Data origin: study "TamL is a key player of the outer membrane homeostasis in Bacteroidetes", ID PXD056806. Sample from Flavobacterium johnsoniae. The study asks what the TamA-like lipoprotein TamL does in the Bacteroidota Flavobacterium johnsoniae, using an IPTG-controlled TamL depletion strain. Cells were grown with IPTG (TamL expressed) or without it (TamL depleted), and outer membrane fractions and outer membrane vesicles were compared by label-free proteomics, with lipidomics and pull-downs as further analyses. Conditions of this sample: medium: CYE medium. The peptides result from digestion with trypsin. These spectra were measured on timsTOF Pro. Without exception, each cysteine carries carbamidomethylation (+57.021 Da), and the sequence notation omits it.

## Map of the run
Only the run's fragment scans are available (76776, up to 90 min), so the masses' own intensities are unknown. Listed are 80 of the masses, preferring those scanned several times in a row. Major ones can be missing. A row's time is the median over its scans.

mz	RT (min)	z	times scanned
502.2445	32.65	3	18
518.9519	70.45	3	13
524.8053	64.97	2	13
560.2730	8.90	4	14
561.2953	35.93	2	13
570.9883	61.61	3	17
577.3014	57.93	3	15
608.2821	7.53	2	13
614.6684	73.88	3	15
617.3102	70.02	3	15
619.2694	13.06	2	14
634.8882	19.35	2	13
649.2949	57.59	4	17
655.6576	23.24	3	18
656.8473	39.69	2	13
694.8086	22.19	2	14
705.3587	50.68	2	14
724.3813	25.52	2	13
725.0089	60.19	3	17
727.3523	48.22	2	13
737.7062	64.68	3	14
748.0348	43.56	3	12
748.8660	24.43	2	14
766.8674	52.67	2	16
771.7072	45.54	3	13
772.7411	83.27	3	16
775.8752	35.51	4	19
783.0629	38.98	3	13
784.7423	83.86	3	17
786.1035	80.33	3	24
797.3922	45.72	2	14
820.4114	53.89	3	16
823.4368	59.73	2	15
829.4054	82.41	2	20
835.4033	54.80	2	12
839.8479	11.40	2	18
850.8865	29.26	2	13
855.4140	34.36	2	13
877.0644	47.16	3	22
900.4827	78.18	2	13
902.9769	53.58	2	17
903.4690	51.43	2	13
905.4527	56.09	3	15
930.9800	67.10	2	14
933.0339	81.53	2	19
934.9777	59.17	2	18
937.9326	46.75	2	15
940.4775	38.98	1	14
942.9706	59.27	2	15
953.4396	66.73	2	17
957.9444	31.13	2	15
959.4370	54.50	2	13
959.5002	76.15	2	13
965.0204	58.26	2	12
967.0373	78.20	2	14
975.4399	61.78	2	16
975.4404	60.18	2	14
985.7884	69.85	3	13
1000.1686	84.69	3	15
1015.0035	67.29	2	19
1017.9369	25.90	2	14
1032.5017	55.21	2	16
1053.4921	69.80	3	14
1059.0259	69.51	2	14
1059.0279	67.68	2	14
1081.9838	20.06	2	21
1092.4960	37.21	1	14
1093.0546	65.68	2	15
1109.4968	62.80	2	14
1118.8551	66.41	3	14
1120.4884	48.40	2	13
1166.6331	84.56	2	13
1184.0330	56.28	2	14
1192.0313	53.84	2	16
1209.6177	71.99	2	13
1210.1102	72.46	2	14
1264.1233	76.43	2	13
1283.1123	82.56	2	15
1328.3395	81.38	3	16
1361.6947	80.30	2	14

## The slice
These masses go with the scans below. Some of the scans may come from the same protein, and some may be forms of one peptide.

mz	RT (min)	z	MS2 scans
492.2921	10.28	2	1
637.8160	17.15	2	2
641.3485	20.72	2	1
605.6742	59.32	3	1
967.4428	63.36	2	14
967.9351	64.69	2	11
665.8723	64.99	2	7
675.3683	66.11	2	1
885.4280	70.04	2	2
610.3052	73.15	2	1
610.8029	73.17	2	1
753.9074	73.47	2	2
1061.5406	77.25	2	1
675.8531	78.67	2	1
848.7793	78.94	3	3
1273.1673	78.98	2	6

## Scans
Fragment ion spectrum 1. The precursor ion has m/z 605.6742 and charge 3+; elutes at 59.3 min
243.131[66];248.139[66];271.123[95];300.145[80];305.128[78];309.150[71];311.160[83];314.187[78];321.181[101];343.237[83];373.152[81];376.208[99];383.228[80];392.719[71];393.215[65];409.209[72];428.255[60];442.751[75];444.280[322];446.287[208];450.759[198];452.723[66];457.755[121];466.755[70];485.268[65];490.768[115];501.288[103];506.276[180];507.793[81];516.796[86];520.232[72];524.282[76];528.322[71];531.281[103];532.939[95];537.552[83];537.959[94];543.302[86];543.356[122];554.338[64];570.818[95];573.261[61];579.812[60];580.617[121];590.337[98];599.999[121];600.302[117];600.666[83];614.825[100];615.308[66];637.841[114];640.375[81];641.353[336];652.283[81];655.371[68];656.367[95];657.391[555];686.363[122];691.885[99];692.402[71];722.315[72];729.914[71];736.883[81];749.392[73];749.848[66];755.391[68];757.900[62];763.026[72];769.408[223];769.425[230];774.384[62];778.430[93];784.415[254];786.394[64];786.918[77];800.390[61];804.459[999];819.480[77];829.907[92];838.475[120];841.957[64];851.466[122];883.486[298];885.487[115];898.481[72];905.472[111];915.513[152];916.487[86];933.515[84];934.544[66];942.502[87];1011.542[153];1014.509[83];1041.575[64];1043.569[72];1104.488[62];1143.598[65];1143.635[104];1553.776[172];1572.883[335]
Marked peaks: 343.237 y3+, 444.280 y4+, 543.356 y5+, 657.391 y6+, 804.459 y7+, 466.755 y8++, 729.914 y13++, 1572.883 y14+, 851.466 y15++, 243.131 b2+, 485.268 b4+, 655.371 b6+, 784.415 b7+, 392.719 b7++, 883.486 b8+, 1011.542 b9+, 506.276 b9++, 579.812 b10++, 686.363 b12++, 736.883 b13++, 640.375 y6-NH3+, 457.755 y8-H2O++, 507.793 y9-NH3++, 1143.598 y10-NH3+, 778.430 y14-NH3++, 524.282 b5-H2O+, 599.999 parent-NH3+++
Top candidate: IENKGIEVQFNVTPVK
Conf.: confident, 99%
From: SusC-like TonB-dependent receptor (Fjoh_0403, A5FMY7)

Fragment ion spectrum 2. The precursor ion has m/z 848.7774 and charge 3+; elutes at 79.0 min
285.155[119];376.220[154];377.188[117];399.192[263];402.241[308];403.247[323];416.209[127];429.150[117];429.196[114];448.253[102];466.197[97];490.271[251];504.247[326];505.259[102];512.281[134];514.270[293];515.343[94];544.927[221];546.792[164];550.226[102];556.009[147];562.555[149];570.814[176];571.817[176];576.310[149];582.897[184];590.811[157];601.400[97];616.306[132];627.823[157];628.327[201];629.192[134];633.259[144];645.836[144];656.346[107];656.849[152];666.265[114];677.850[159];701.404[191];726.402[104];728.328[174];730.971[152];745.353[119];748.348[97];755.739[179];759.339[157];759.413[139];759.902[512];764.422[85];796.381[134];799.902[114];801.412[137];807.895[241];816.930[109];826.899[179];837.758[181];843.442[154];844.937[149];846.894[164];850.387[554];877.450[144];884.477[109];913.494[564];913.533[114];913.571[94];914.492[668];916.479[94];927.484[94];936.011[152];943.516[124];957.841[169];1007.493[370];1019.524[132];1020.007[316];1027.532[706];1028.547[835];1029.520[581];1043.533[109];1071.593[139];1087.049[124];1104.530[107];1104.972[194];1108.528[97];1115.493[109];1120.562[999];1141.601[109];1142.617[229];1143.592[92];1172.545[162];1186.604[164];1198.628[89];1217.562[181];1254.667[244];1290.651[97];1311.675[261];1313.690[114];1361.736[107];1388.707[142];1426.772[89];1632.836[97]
Marked peaks: 402.241 y4+, 701.404 y6+, 913.494 y8+, 1027.532 y9+, 514.270 y9++, 570.814 y10++, 1254.667 y11+, 627.823 y11++, 1311.675 y12+, 656.346 y12++, 1141.601 y21++, 376.220 b3+, 490.271 b4+, 1007.493 b9+, 1120.562 b10+, 1290.651 b12+, 505.259 y9-H2O++, 1019.524 y19-NH3++, 285.155 int. IGN, 628.327 y11++ isotope, 656.849 y12++ isotope
Top candidate: YVINTSTNNIIGNINPDWIGGIR
Conf.: confident, 99%
From: SusC-like TonB-dependent receptor (Fjoh_0403, A5FMY7)

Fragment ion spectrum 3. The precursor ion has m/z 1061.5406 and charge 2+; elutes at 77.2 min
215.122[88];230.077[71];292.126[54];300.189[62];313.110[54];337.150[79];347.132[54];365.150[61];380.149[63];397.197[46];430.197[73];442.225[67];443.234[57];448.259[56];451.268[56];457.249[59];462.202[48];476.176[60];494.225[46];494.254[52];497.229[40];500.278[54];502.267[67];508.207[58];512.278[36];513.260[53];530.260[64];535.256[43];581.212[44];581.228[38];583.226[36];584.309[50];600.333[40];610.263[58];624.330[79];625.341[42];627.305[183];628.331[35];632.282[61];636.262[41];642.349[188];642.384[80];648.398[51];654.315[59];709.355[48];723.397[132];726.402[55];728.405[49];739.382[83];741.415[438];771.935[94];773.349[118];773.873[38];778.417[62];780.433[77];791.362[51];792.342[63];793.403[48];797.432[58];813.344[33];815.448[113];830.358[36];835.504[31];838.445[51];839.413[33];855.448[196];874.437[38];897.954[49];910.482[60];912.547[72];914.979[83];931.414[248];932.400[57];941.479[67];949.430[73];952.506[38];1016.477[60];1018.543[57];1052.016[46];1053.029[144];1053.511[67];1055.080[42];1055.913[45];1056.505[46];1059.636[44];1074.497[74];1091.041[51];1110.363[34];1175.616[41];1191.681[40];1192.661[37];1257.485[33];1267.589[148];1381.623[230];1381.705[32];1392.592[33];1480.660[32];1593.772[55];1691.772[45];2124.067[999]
Marked peaks: 512.278 y4+, 627.305 y5+, 910.482 y8+, 1191.681 y11+, 780.433 y15++, 365.150 b4+, 773.349 b8+, 830.358 b9+, 931.414 b10+, 494.254 y4-H2O+, 610.263 y5-NH3+, 723.397 y14-NH3++, 771.935 y15-NH3++, 347.132 b4-H2O+, 476.176 b5-H2O+, 337.150 a4+, 1053.029 parent-NH3++
Top candidate: GGYSES[-18.0106]PLGTPALALVDTYTK
Conf.: unlikely, 15%
Alternatives: GGYSESPLGT[-18.0106]PALALVDTYTK [unlikely, 10%]; GGYSE[-18.0106]SPLGTPALALVDTYTK [unlikely, 5%]
These differ only in where the modification sits.
From: SusC-like TonB-dependent receptor (Fjoh_0403, A5FMY7), if the peptide is right

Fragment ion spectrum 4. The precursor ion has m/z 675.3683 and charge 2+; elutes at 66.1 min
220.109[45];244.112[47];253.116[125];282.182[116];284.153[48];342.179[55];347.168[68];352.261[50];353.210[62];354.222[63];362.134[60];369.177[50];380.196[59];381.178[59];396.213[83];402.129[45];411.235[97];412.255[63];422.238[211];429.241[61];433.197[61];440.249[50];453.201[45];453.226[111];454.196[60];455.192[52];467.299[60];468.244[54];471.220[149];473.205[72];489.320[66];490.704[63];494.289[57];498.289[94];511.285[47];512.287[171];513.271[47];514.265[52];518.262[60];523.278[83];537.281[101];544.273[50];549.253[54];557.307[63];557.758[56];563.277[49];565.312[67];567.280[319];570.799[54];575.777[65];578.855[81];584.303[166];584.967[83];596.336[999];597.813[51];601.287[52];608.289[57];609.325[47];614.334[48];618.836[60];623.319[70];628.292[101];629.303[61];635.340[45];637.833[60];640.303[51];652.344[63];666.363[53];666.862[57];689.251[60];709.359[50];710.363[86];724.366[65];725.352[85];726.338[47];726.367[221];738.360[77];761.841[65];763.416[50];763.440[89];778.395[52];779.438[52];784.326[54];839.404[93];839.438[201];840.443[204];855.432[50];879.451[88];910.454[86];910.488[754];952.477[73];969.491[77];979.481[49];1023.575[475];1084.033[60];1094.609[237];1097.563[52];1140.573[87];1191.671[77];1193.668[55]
Marked peaks: 726.367 y6+, 839.438 y7+, 910.488 y8+, 1023.575 y9+, 512.287 y9++, 1094.609 y10+, 1191.671 y11+, 596.336 y11++, 440.249 b5+, 511.285 b6+, 422.238 b5-H2O+, 412.255 a5+, 666.363 parent-H2O++, 666.862 parent-NH3++, 282.182 int. PAL, 840.443 y7+ isotope
Top candidate: GTPALALVDTYTK
Conf.: confident, 99%
From: SusC-like TonB-dependent receptor (Fjoh_0403, A5FMY7)

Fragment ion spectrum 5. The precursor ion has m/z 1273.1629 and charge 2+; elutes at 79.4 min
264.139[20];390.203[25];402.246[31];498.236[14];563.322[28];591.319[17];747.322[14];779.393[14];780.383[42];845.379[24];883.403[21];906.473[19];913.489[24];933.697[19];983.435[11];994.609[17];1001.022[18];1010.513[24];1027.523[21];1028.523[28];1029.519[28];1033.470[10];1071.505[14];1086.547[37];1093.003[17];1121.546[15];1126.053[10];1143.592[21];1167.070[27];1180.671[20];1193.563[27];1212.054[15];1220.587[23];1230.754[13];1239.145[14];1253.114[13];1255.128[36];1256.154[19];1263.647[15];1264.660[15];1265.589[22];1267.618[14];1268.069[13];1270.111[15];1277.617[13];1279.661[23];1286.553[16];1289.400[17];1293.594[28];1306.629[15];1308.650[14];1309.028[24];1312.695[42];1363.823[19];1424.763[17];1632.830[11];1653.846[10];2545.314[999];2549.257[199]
Marked peaks: 402.246 y4+, 913.489 y8+, 1027.523 y9+, 1424.763 y13+, 1028.523 y19++, 591.319 b5+, 779.393 b7+, 1121.546 b10+, 1632.830 b15+, 1010.513 y9-NH3+, 563.322 a5+, 2545.314 parent+
Top candidate: YVINTSTN[+0.9840]NIIGNINPDWIGGIR
Conf.: possible, 45%
Alternatives: YVINTSTNN[+0.9840]IIGNINPDWIGGIR [possible, 40%]
These differ only in where the modification sits.
From: SusC-like TonB-dependent receptor (Fjoh_0403, A5FMY7)

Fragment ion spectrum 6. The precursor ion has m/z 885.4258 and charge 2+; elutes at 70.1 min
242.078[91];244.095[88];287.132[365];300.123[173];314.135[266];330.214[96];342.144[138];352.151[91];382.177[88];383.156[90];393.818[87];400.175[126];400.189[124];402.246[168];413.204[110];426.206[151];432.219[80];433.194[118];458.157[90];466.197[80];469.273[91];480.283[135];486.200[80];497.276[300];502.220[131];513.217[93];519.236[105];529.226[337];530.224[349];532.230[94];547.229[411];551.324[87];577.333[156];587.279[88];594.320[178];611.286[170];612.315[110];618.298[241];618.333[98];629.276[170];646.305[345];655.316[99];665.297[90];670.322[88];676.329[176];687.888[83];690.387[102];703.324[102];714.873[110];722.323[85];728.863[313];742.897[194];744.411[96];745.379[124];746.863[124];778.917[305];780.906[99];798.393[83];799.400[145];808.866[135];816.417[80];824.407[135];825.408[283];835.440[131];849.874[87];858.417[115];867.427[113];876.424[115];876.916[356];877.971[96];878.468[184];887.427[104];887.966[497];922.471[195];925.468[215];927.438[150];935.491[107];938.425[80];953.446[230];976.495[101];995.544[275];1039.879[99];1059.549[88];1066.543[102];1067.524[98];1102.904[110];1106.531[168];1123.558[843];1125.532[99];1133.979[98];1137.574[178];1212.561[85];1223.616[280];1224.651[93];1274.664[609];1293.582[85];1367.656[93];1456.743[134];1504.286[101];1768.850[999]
Marked peaks: 402.246 y3+, 824.407 y6+, 953.446 y7+, 1066.543 y8+, 1123.558 y9+, 676.329 y11++, 547.229 b5+, 646.305 b6+, 703.324 b7+, 816.417 b8+, 1106.531 y9-NH3+, 825.408 y14-H2O++, 300.123 b3-NH3+, 400.189 b4-H2O+, 529.226 b5-H2O+, 629.276 b6-NH3+, 798.393 b8-H2O+, 927.438 b9-H2O+, 876.424 parent-NH3++, 1768.850 parent+, 530.224 b5-H2O+ isotope, 799.400 b8-H2O+ isotope
Top candidate: TNTTEVGLEM[+15.9949]QFLNR at M+1
Conf.: possible, 50%
From: SusC-like TonB-dependent receptor (Fjoh_0403, A5FMY7), if the peptide is right

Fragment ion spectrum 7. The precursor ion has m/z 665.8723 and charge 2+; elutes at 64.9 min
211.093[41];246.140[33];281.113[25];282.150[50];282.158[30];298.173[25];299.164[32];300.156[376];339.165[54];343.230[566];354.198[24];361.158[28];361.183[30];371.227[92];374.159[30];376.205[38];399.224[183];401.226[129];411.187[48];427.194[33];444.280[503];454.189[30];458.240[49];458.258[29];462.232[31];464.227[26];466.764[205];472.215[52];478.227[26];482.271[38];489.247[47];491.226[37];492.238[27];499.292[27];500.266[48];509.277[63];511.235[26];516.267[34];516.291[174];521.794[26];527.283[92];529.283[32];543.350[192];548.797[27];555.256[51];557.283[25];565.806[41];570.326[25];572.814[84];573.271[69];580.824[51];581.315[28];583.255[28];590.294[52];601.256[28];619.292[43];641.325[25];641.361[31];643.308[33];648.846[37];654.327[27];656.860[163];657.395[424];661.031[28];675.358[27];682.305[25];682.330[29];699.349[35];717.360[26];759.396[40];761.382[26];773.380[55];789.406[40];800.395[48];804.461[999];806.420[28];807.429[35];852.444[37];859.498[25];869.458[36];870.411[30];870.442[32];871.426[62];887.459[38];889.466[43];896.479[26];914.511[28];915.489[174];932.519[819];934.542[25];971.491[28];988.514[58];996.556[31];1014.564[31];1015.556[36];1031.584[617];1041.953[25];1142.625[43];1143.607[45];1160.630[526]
Relative to scan 1, this peptide measures about 484.27 Da lighter. Shared peaks include that scan's y3+, y4+, y5+, y6+, y7+ and y8++. Moved by the same mass: scan 1's b8+ to 399.224 (b4+ here), b9+ to 527.283 (b5+ here).
Marked peaks: 343.230 y3+, 444.280 y4+, 543.350 y5+, 657.395 y6+, 804.461 y7+, 932.519 y8+, 466.764 y8++, 1031.584 y9+, 516.291 y9++, 1160.630 y10+, 580.824 y10++, 300.156 b3+, 399.224 b4+, 527.283 b5+, 887.459 b8+, 988.514 b9+, 914.511 y8-H2O+, 915.489 y8-NH3+, 458.258 y8-NH3++, 1014.564 y9-NH3+, 1142.625 y10-H2O+, 1143.607 y10-NH3+, 282.150 b3-H2O+, 509.277 b5-H2O+, 869.458 b8-H2O+, 870.442 b8-NH3+, 971.491 b9-NH3+, 371.227 a4+, 656.860 parent-H2O++, 462.232 int. FNVT, 489.247 int. VQFN
Top candidate: GIEVQFNVTPVK
Conf.: confident, 99%
From: SusC-like TonB-dependent receptor (Fjoh_0403, A5FMY7)

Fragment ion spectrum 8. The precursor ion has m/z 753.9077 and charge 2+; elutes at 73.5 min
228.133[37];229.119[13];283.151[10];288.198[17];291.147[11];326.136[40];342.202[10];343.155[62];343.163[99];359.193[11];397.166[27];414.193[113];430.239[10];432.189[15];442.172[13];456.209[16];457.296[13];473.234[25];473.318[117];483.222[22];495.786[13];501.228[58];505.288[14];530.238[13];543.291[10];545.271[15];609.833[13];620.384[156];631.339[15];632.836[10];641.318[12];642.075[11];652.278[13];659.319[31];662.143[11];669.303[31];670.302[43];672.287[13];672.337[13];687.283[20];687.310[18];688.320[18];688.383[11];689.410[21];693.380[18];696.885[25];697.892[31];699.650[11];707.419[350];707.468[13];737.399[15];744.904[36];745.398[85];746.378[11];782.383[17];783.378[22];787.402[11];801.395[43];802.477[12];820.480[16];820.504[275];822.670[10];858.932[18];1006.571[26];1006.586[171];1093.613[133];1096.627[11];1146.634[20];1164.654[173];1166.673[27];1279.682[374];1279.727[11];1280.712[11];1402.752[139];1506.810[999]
Marked peaks: 288.198 y2+, 473.318 y4+, 620.384 y5+, 707.419 y6+, 820.504 y7+, 1006.586 y8+, 1093.613 y9+, 1164.654 y10+, 1279.682 y11+, 696.885 y12++, 228.133 b2+, 343.163 b3+, 414.193 b4+, 501.228 b5+, 687.310 b6+, 689.410 y6-H2O+, 1146.634 y10-H2O+, 631.339 y11-H2O++, 688.383 y12-NH3++, 326.136 b3-NH3+, 397.166 b4-NH3+, 483.222 b5-H2O+, 669.303 b6-H2O+, 782.383 b7-H2O+, 783.378 b7-NH3+, 473.234 a5+, 659.319 a6+, 744.904 parent-H2O++, 745.398 parent-NH3++, 1506.810 parent+, 229.119 int. ID
Top candidate: NIDASWLSFGKLR
Conf.: confident, 99%
From: SusC-like TonB-dependent receptor (Fjoh_0403, A5FMY7)

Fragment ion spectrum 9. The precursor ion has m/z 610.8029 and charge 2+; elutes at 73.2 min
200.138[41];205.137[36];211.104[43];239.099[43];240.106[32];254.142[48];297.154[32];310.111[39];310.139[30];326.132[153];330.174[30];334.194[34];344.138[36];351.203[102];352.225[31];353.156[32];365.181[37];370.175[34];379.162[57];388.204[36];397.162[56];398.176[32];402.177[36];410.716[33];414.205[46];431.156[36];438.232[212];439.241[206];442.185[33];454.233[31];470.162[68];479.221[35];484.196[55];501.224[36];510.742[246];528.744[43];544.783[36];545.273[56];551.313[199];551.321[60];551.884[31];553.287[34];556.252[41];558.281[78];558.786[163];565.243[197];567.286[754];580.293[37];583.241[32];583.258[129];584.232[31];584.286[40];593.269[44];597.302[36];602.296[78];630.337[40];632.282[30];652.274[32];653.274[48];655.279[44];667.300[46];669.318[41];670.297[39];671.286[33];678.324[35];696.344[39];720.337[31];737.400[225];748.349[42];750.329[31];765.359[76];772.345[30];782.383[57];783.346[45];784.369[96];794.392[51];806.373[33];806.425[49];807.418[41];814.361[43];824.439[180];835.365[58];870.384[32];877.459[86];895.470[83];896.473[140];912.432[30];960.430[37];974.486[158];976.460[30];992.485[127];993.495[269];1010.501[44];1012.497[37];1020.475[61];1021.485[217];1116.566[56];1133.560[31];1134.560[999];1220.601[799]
Marked peaks: 351.203 y3+, 438.232 y4+, 551.321 y5+, 737.400 y6+, 824.439 y7+, 895.470 y8+, 1010.501 y9+, 211.104 b2+, 326.132 b3+, 484.196 b5+, 870.384 b8+, 806.425 y7-H2O+, 807.418 y7-NH3+, 877.459 y8-H2O+, 992.485 y9-H2O+, 553.287 y10-H2O++, 379.162 b4-H2O+, 652.274 b6-H2O+, 765.359 b7-H2O+, 602.296 parent-NH3++, 1220.601 parent+
Top candidate: N[-17.0265]IDASWLSFGK
Conf.: likely, 75%
From: SusC-like TonB-dependent receptor (Fjoh_0403, A5FMY7), if the peptide is right

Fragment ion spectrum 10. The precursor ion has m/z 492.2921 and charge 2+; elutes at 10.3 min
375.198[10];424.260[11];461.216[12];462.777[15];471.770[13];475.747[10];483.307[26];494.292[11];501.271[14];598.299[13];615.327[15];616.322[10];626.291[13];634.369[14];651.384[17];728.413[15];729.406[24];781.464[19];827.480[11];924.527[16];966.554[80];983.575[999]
Marked peaks: 501.271 y5+, 615.327 y6+, 728.413 y7+, 827.480 y8+, 483.307 b4+, 598.299 y6-NH3+, 634.369 b6-NH3+, 983.575 parent+
Top candidate: RVINPATGR
Conf.: probable, 90%
From: SusC-like TonB-dependent receptor (Fjoh_0403, A5FMY7)

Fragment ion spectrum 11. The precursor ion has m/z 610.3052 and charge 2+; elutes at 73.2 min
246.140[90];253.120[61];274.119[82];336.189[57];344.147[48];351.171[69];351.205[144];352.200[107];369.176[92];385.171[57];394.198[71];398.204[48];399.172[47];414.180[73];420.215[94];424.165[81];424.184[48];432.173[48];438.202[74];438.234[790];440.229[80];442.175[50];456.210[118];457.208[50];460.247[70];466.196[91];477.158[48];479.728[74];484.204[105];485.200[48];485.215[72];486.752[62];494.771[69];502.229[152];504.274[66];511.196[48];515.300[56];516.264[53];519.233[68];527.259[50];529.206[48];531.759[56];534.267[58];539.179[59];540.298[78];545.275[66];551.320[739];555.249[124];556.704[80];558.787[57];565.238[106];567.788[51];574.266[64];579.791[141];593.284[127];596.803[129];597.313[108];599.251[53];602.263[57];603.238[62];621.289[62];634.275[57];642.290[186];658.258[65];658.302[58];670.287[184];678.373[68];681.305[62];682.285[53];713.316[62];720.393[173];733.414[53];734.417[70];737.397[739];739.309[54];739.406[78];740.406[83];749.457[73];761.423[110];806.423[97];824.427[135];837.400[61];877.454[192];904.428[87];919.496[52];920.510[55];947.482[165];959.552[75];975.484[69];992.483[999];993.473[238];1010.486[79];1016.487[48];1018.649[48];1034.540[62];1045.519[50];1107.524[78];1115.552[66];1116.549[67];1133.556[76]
Marked peaks: -
Top candidate: not identified

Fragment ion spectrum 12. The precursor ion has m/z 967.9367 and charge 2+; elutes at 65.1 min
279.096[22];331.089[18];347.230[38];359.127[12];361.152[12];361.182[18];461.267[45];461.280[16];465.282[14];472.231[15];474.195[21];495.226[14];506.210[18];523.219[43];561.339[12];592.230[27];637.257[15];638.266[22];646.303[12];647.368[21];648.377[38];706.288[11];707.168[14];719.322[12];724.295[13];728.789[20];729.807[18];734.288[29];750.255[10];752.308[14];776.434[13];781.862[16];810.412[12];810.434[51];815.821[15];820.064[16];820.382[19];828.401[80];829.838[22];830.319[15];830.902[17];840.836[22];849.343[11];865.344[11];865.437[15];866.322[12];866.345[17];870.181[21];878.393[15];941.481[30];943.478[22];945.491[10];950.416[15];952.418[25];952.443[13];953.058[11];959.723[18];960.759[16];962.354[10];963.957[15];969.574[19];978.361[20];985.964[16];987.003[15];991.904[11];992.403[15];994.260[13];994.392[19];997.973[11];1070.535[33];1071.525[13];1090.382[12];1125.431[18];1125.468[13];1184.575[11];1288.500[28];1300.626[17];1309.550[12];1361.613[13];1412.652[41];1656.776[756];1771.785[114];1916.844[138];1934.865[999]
Marked peaks: 347.230 y3+, 461.267 y4+, 647.368 y6+, 810.434 y7+, 941.481 y8+, 1070.535 y9+, 1184.575 y10+, 1412.652 y12+, 1656.776 y14+, 1771.785 y15+, 279.096 b2+, 523.219 b4+, 637.257 b5+, 865.344 b7+, 994.392 b8+, 1125.431 b9+, 1288.500 b10+, 820.382 y14-NH3++, 734.288 b6-NH3+, 495.226 a4+, 1934.865 parent+, 474.195 int. DPFN
Top candidate: YDPFNNNQ[+0.9840]MYSVNSIK
Conf.: likely, 80%
Alternatives: YDPFNNN[+0.9840]QMYSVNSIK [unlikely, 20%]
These differ only in where the modification sits.
From: SusC-like TonB-dependent receptor (Fjoh_0403, A5FMY7)

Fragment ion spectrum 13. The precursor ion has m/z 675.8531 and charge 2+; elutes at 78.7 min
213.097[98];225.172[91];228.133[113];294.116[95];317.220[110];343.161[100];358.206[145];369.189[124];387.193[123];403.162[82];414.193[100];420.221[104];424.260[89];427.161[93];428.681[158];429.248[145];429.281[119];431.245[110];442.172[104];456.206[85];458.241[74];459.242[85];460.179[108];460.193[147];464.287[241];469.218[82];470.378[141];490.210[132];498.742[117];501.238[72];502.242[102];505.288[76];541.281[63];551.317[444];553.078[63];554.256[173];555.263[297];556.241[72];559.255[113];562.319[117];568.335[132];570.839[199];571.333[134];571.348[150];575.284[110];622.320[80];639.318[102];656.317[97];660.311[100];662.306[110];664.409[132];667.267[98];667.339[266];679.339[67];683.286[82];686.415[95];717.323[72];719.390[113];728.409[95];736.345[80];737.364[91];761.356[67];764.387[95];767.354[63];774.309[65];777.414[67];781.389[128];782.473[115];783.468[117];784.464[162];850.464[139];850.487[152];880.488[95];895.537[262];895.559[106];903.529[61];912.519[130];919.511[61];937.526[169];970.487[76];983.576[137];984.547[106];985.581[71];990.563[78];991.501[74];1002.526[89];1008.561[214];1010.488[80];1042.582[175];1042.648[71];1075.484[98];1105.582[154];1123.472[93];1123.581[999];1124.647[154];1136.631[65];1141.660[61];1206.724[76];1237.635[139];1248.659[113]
Against scan 8, this peptide measures about 156.11 Da lighter. Recurring here: scan 8's b2+, b3+, b4+ and b5+. Shifted by that mass: scan 8's y6+ to 551.317 (y5+ here), y7+ to 664.409 (y6+ here), y8+ to 850.487 (y7+ here), y9+ to 937.526 (y8+ here), y10+ to 1008.561 (y9+ here).
Marked peaks: 317.220 y3+, 464.287 y4+, 551.317 y5+, 664.409 y6+, 850.487 y7+, 937.526 y8+, 1008.561 y9+, 1123.581 y10+, 228.133 b2+, 343.161 b3+, 414.193 b4+, 501.238 b5+, 919.511 y8-H2O+, 1105.582 y10-H2O+, 667.339 parent-NH3++, 458.241 int. ASWL
Top candidate: NIDASWLSFGKL
Conf.: confident, 99%
From: SusC-like TonB-dependent receptor (Fjoh_0403, A5FMY7)

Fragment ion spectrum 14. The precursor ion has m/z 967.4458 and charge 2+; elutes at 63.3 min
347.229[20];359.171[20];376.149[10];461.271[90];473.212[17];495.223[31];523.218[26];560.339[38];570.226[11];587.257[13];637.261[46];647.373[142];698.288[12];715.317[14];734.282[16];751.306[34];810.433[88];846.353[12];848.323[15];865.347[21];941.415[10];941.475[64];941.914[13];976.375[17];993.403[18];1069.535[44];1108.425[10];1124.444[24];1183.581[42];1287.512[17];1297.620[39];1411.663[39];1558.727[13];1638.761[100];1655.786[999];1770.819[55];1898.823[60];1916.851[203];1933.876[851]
Marked peaks: 347.229 y3+, 461.271 y4+, 560.339 y5+, 647.373 y6+, 810.433 y7+, 941.475 y8+, 1069.535 y9+, 1183.581 y10+, 1297.620 y11+, 1411.663 y12+, 1558.727 y13+, 1655.786 y14+, 1770.819 y15+, 376.149 b3+, 523.218 b4+, 637.261 b5+, 751.306 b6+, 865.347 b7+, 993.403 b8+, 1124.444 b9+, 1287.512 b10+, 1638.761 y14-NH3+, 734.282 b6-NH3+, 848.323 b7-NH3+, 976.375 b8-NH3+, 495.223 a4+, 1933.876 parent+, 359.171 int. PFN, 473.212 int. PFNN, 587.257 int. PFNNN, 715.317 int. PFNNNQ
Top candidate: YDPFNNNQMYSVNSIK
Conf.: confident, 99%
From: SusC-like TonB-dependent receptor (Fjoh_0403, A5FMY7)

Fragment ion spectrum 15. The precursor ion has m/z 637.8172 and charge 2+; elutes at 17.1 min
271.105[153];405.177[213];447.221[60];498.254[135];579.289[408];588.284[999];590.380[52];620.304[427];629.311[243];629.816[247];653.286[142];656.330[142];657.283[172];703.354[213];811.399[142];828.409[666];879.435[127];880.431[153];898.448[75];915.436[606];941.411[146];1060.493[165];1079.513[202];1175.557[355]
Marked peaks: 498.254 y4+, 656.330 y6+, 828.409 y8+, 915.436 y9+, 1175.557 y11+, 588.284 y11++, 447.221 b4+, 811.399 y8-NH3+, 1060.493 y10-H2O+, 579.289 y11-H2O++, 629.311 parent-NH3++, 629.816 parent-NH3++ isotope
Top candidate: VPYSTATGYTSK
Conf.: probable, 90%
From: SusC-like TonB-dependent receptor (Fjoh_0403, A5FMY7)

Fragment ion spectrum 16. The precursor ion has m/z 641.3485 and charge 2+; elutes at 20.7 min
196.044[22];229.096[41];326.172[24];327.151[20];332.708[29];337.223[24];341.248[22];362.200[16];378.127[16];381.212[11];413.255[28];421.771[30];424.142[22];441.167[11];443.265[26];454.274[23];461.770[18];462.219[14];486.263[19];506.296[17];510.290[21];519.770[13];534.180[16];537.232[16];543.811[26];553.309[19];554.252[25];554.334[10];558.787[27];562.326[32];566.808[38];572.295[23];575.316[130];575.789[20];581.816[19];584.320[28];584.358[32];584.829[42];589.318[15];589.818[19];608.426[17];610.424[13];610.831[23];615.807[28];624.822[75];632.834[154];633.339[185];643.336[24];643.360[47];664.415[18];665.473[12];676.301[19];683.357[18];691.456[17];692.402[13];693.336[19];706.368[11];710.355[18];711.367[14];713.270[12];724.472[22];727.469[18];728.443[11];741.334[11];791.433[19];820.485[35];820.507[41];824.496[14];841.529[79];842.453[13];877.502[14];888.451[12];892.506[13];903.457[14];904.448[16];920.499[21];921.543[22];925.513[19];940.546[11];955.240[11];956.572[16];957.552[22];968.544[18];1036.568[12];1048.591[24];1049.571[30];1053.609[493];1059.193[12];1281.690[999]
Marked peaks: 362.200 y3+, 728.443 y6+, 841.529 y7+, 1053.609 y9+, 584.320 y10++, 229.096 b2+, 441.167 b4+, 554.252 b5+, 710.355 b6+, 920.499 b8+, 1048.591 b9+, 575.316 b10++, 554.334 y5-H2O+, 824.496 y7-NH3+, 1036.568 y9-NH3+, 424.142 b4-NH3+, 537.232 b5-NH3+, 693.336 b6-NH3+, 903.457 b8-NH3+, 566.808 b10-NH3++, 632.834 parent-NH3++, 1281.690 parent+, 326.172 int. PDL, 633.339 parent-NH3++ isotope
Top candidate: NNPDLRPIKTN
Conf.: confident, 99%
From: SusC-like TonB-dependent receptor (Fjoh_0403, A5FMY7)

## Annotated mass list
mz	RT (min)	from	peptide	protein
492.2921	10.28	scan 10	RVINPATGR	SusC-like TonB-dependent receptor (A5FMY7)
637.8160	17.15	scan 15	VPYSTATGYTSK	SusC-like TonB-dependent receptor (A5FMY7)
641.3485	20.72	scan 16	NNPDLRPIKTN	SusC-like TonB-dependent receptor (A5FMY7)
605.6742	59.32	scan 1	IENKGIEVQFNVTPVK	SusC-like TonB-dependent receptor (A5FMY7)
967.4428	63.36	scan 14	YDPFNNNQMYSVNSIK	SusC-like TonB-dependent receptor (A5FMY7)
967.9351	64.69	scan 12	YDPFNNNQ[+0.9840]MYSVNSIK (site uncertain)	SusC-like TonB-dependent receptor (A5FMY7)
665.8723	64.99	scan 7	GIEVQFNVTPVK	SusC-like TonB-dependent receptor (A5FMY7)
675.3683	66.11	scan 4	GTPALALVDTYTK	SusC-like TonB-dependent receptor (A5FMY7)
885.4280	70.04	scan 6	TNTTEVGLEM[+15.9949]QFLNR at M+1 (uncertain)	SusC-like TonB-dependent receptor (A5FMY7), if the peptide is right
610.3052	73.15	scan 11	unknown	-
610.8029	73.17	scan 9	N[-17.0265]IDASWLSFGK (uncertain)	SusC-like TonB-dependent receptor (A5FMY7), if the peptide is right
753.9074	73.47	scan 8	NIDASWLSFGKLR	SusC-like TonB-dependent receptor (A5FMY7)
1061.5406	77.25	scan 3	GGYSES[-18.0106]PLGTPALALVDTYTK (only a guess)	SusC-like TonB-dependent receptor (A5FMY7), if the peptide is right
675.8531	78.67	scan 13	NIDASWLSFGKL	SusC-like TonB-dependent receptor (A5FMY7)
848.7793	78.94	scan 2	YVINTSTNNIIGNINPDWIGGIR	SusC-like TonB-dependent receptor (A5FMY7)
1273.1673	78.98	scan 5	YVINTSTN[+0.9840]NIIGNINPDWIGGIR (site uncertain)	SusC-like TonB-dependent receptor (A5FMY7)

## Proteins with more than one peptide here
- Scans 1, 2, 4, 5, 7, 8, 10, 12, 13, 14, 15 and 16: 10 peptides of SusC-like TonB-dependent receptor (Fjoh_0403, A5FMY7). These scans cover residues 683-695, 704-743, 776-787, 794-809 and 873-904 of its 1083 residues. Scans 3, 6 and 9 may belong here too.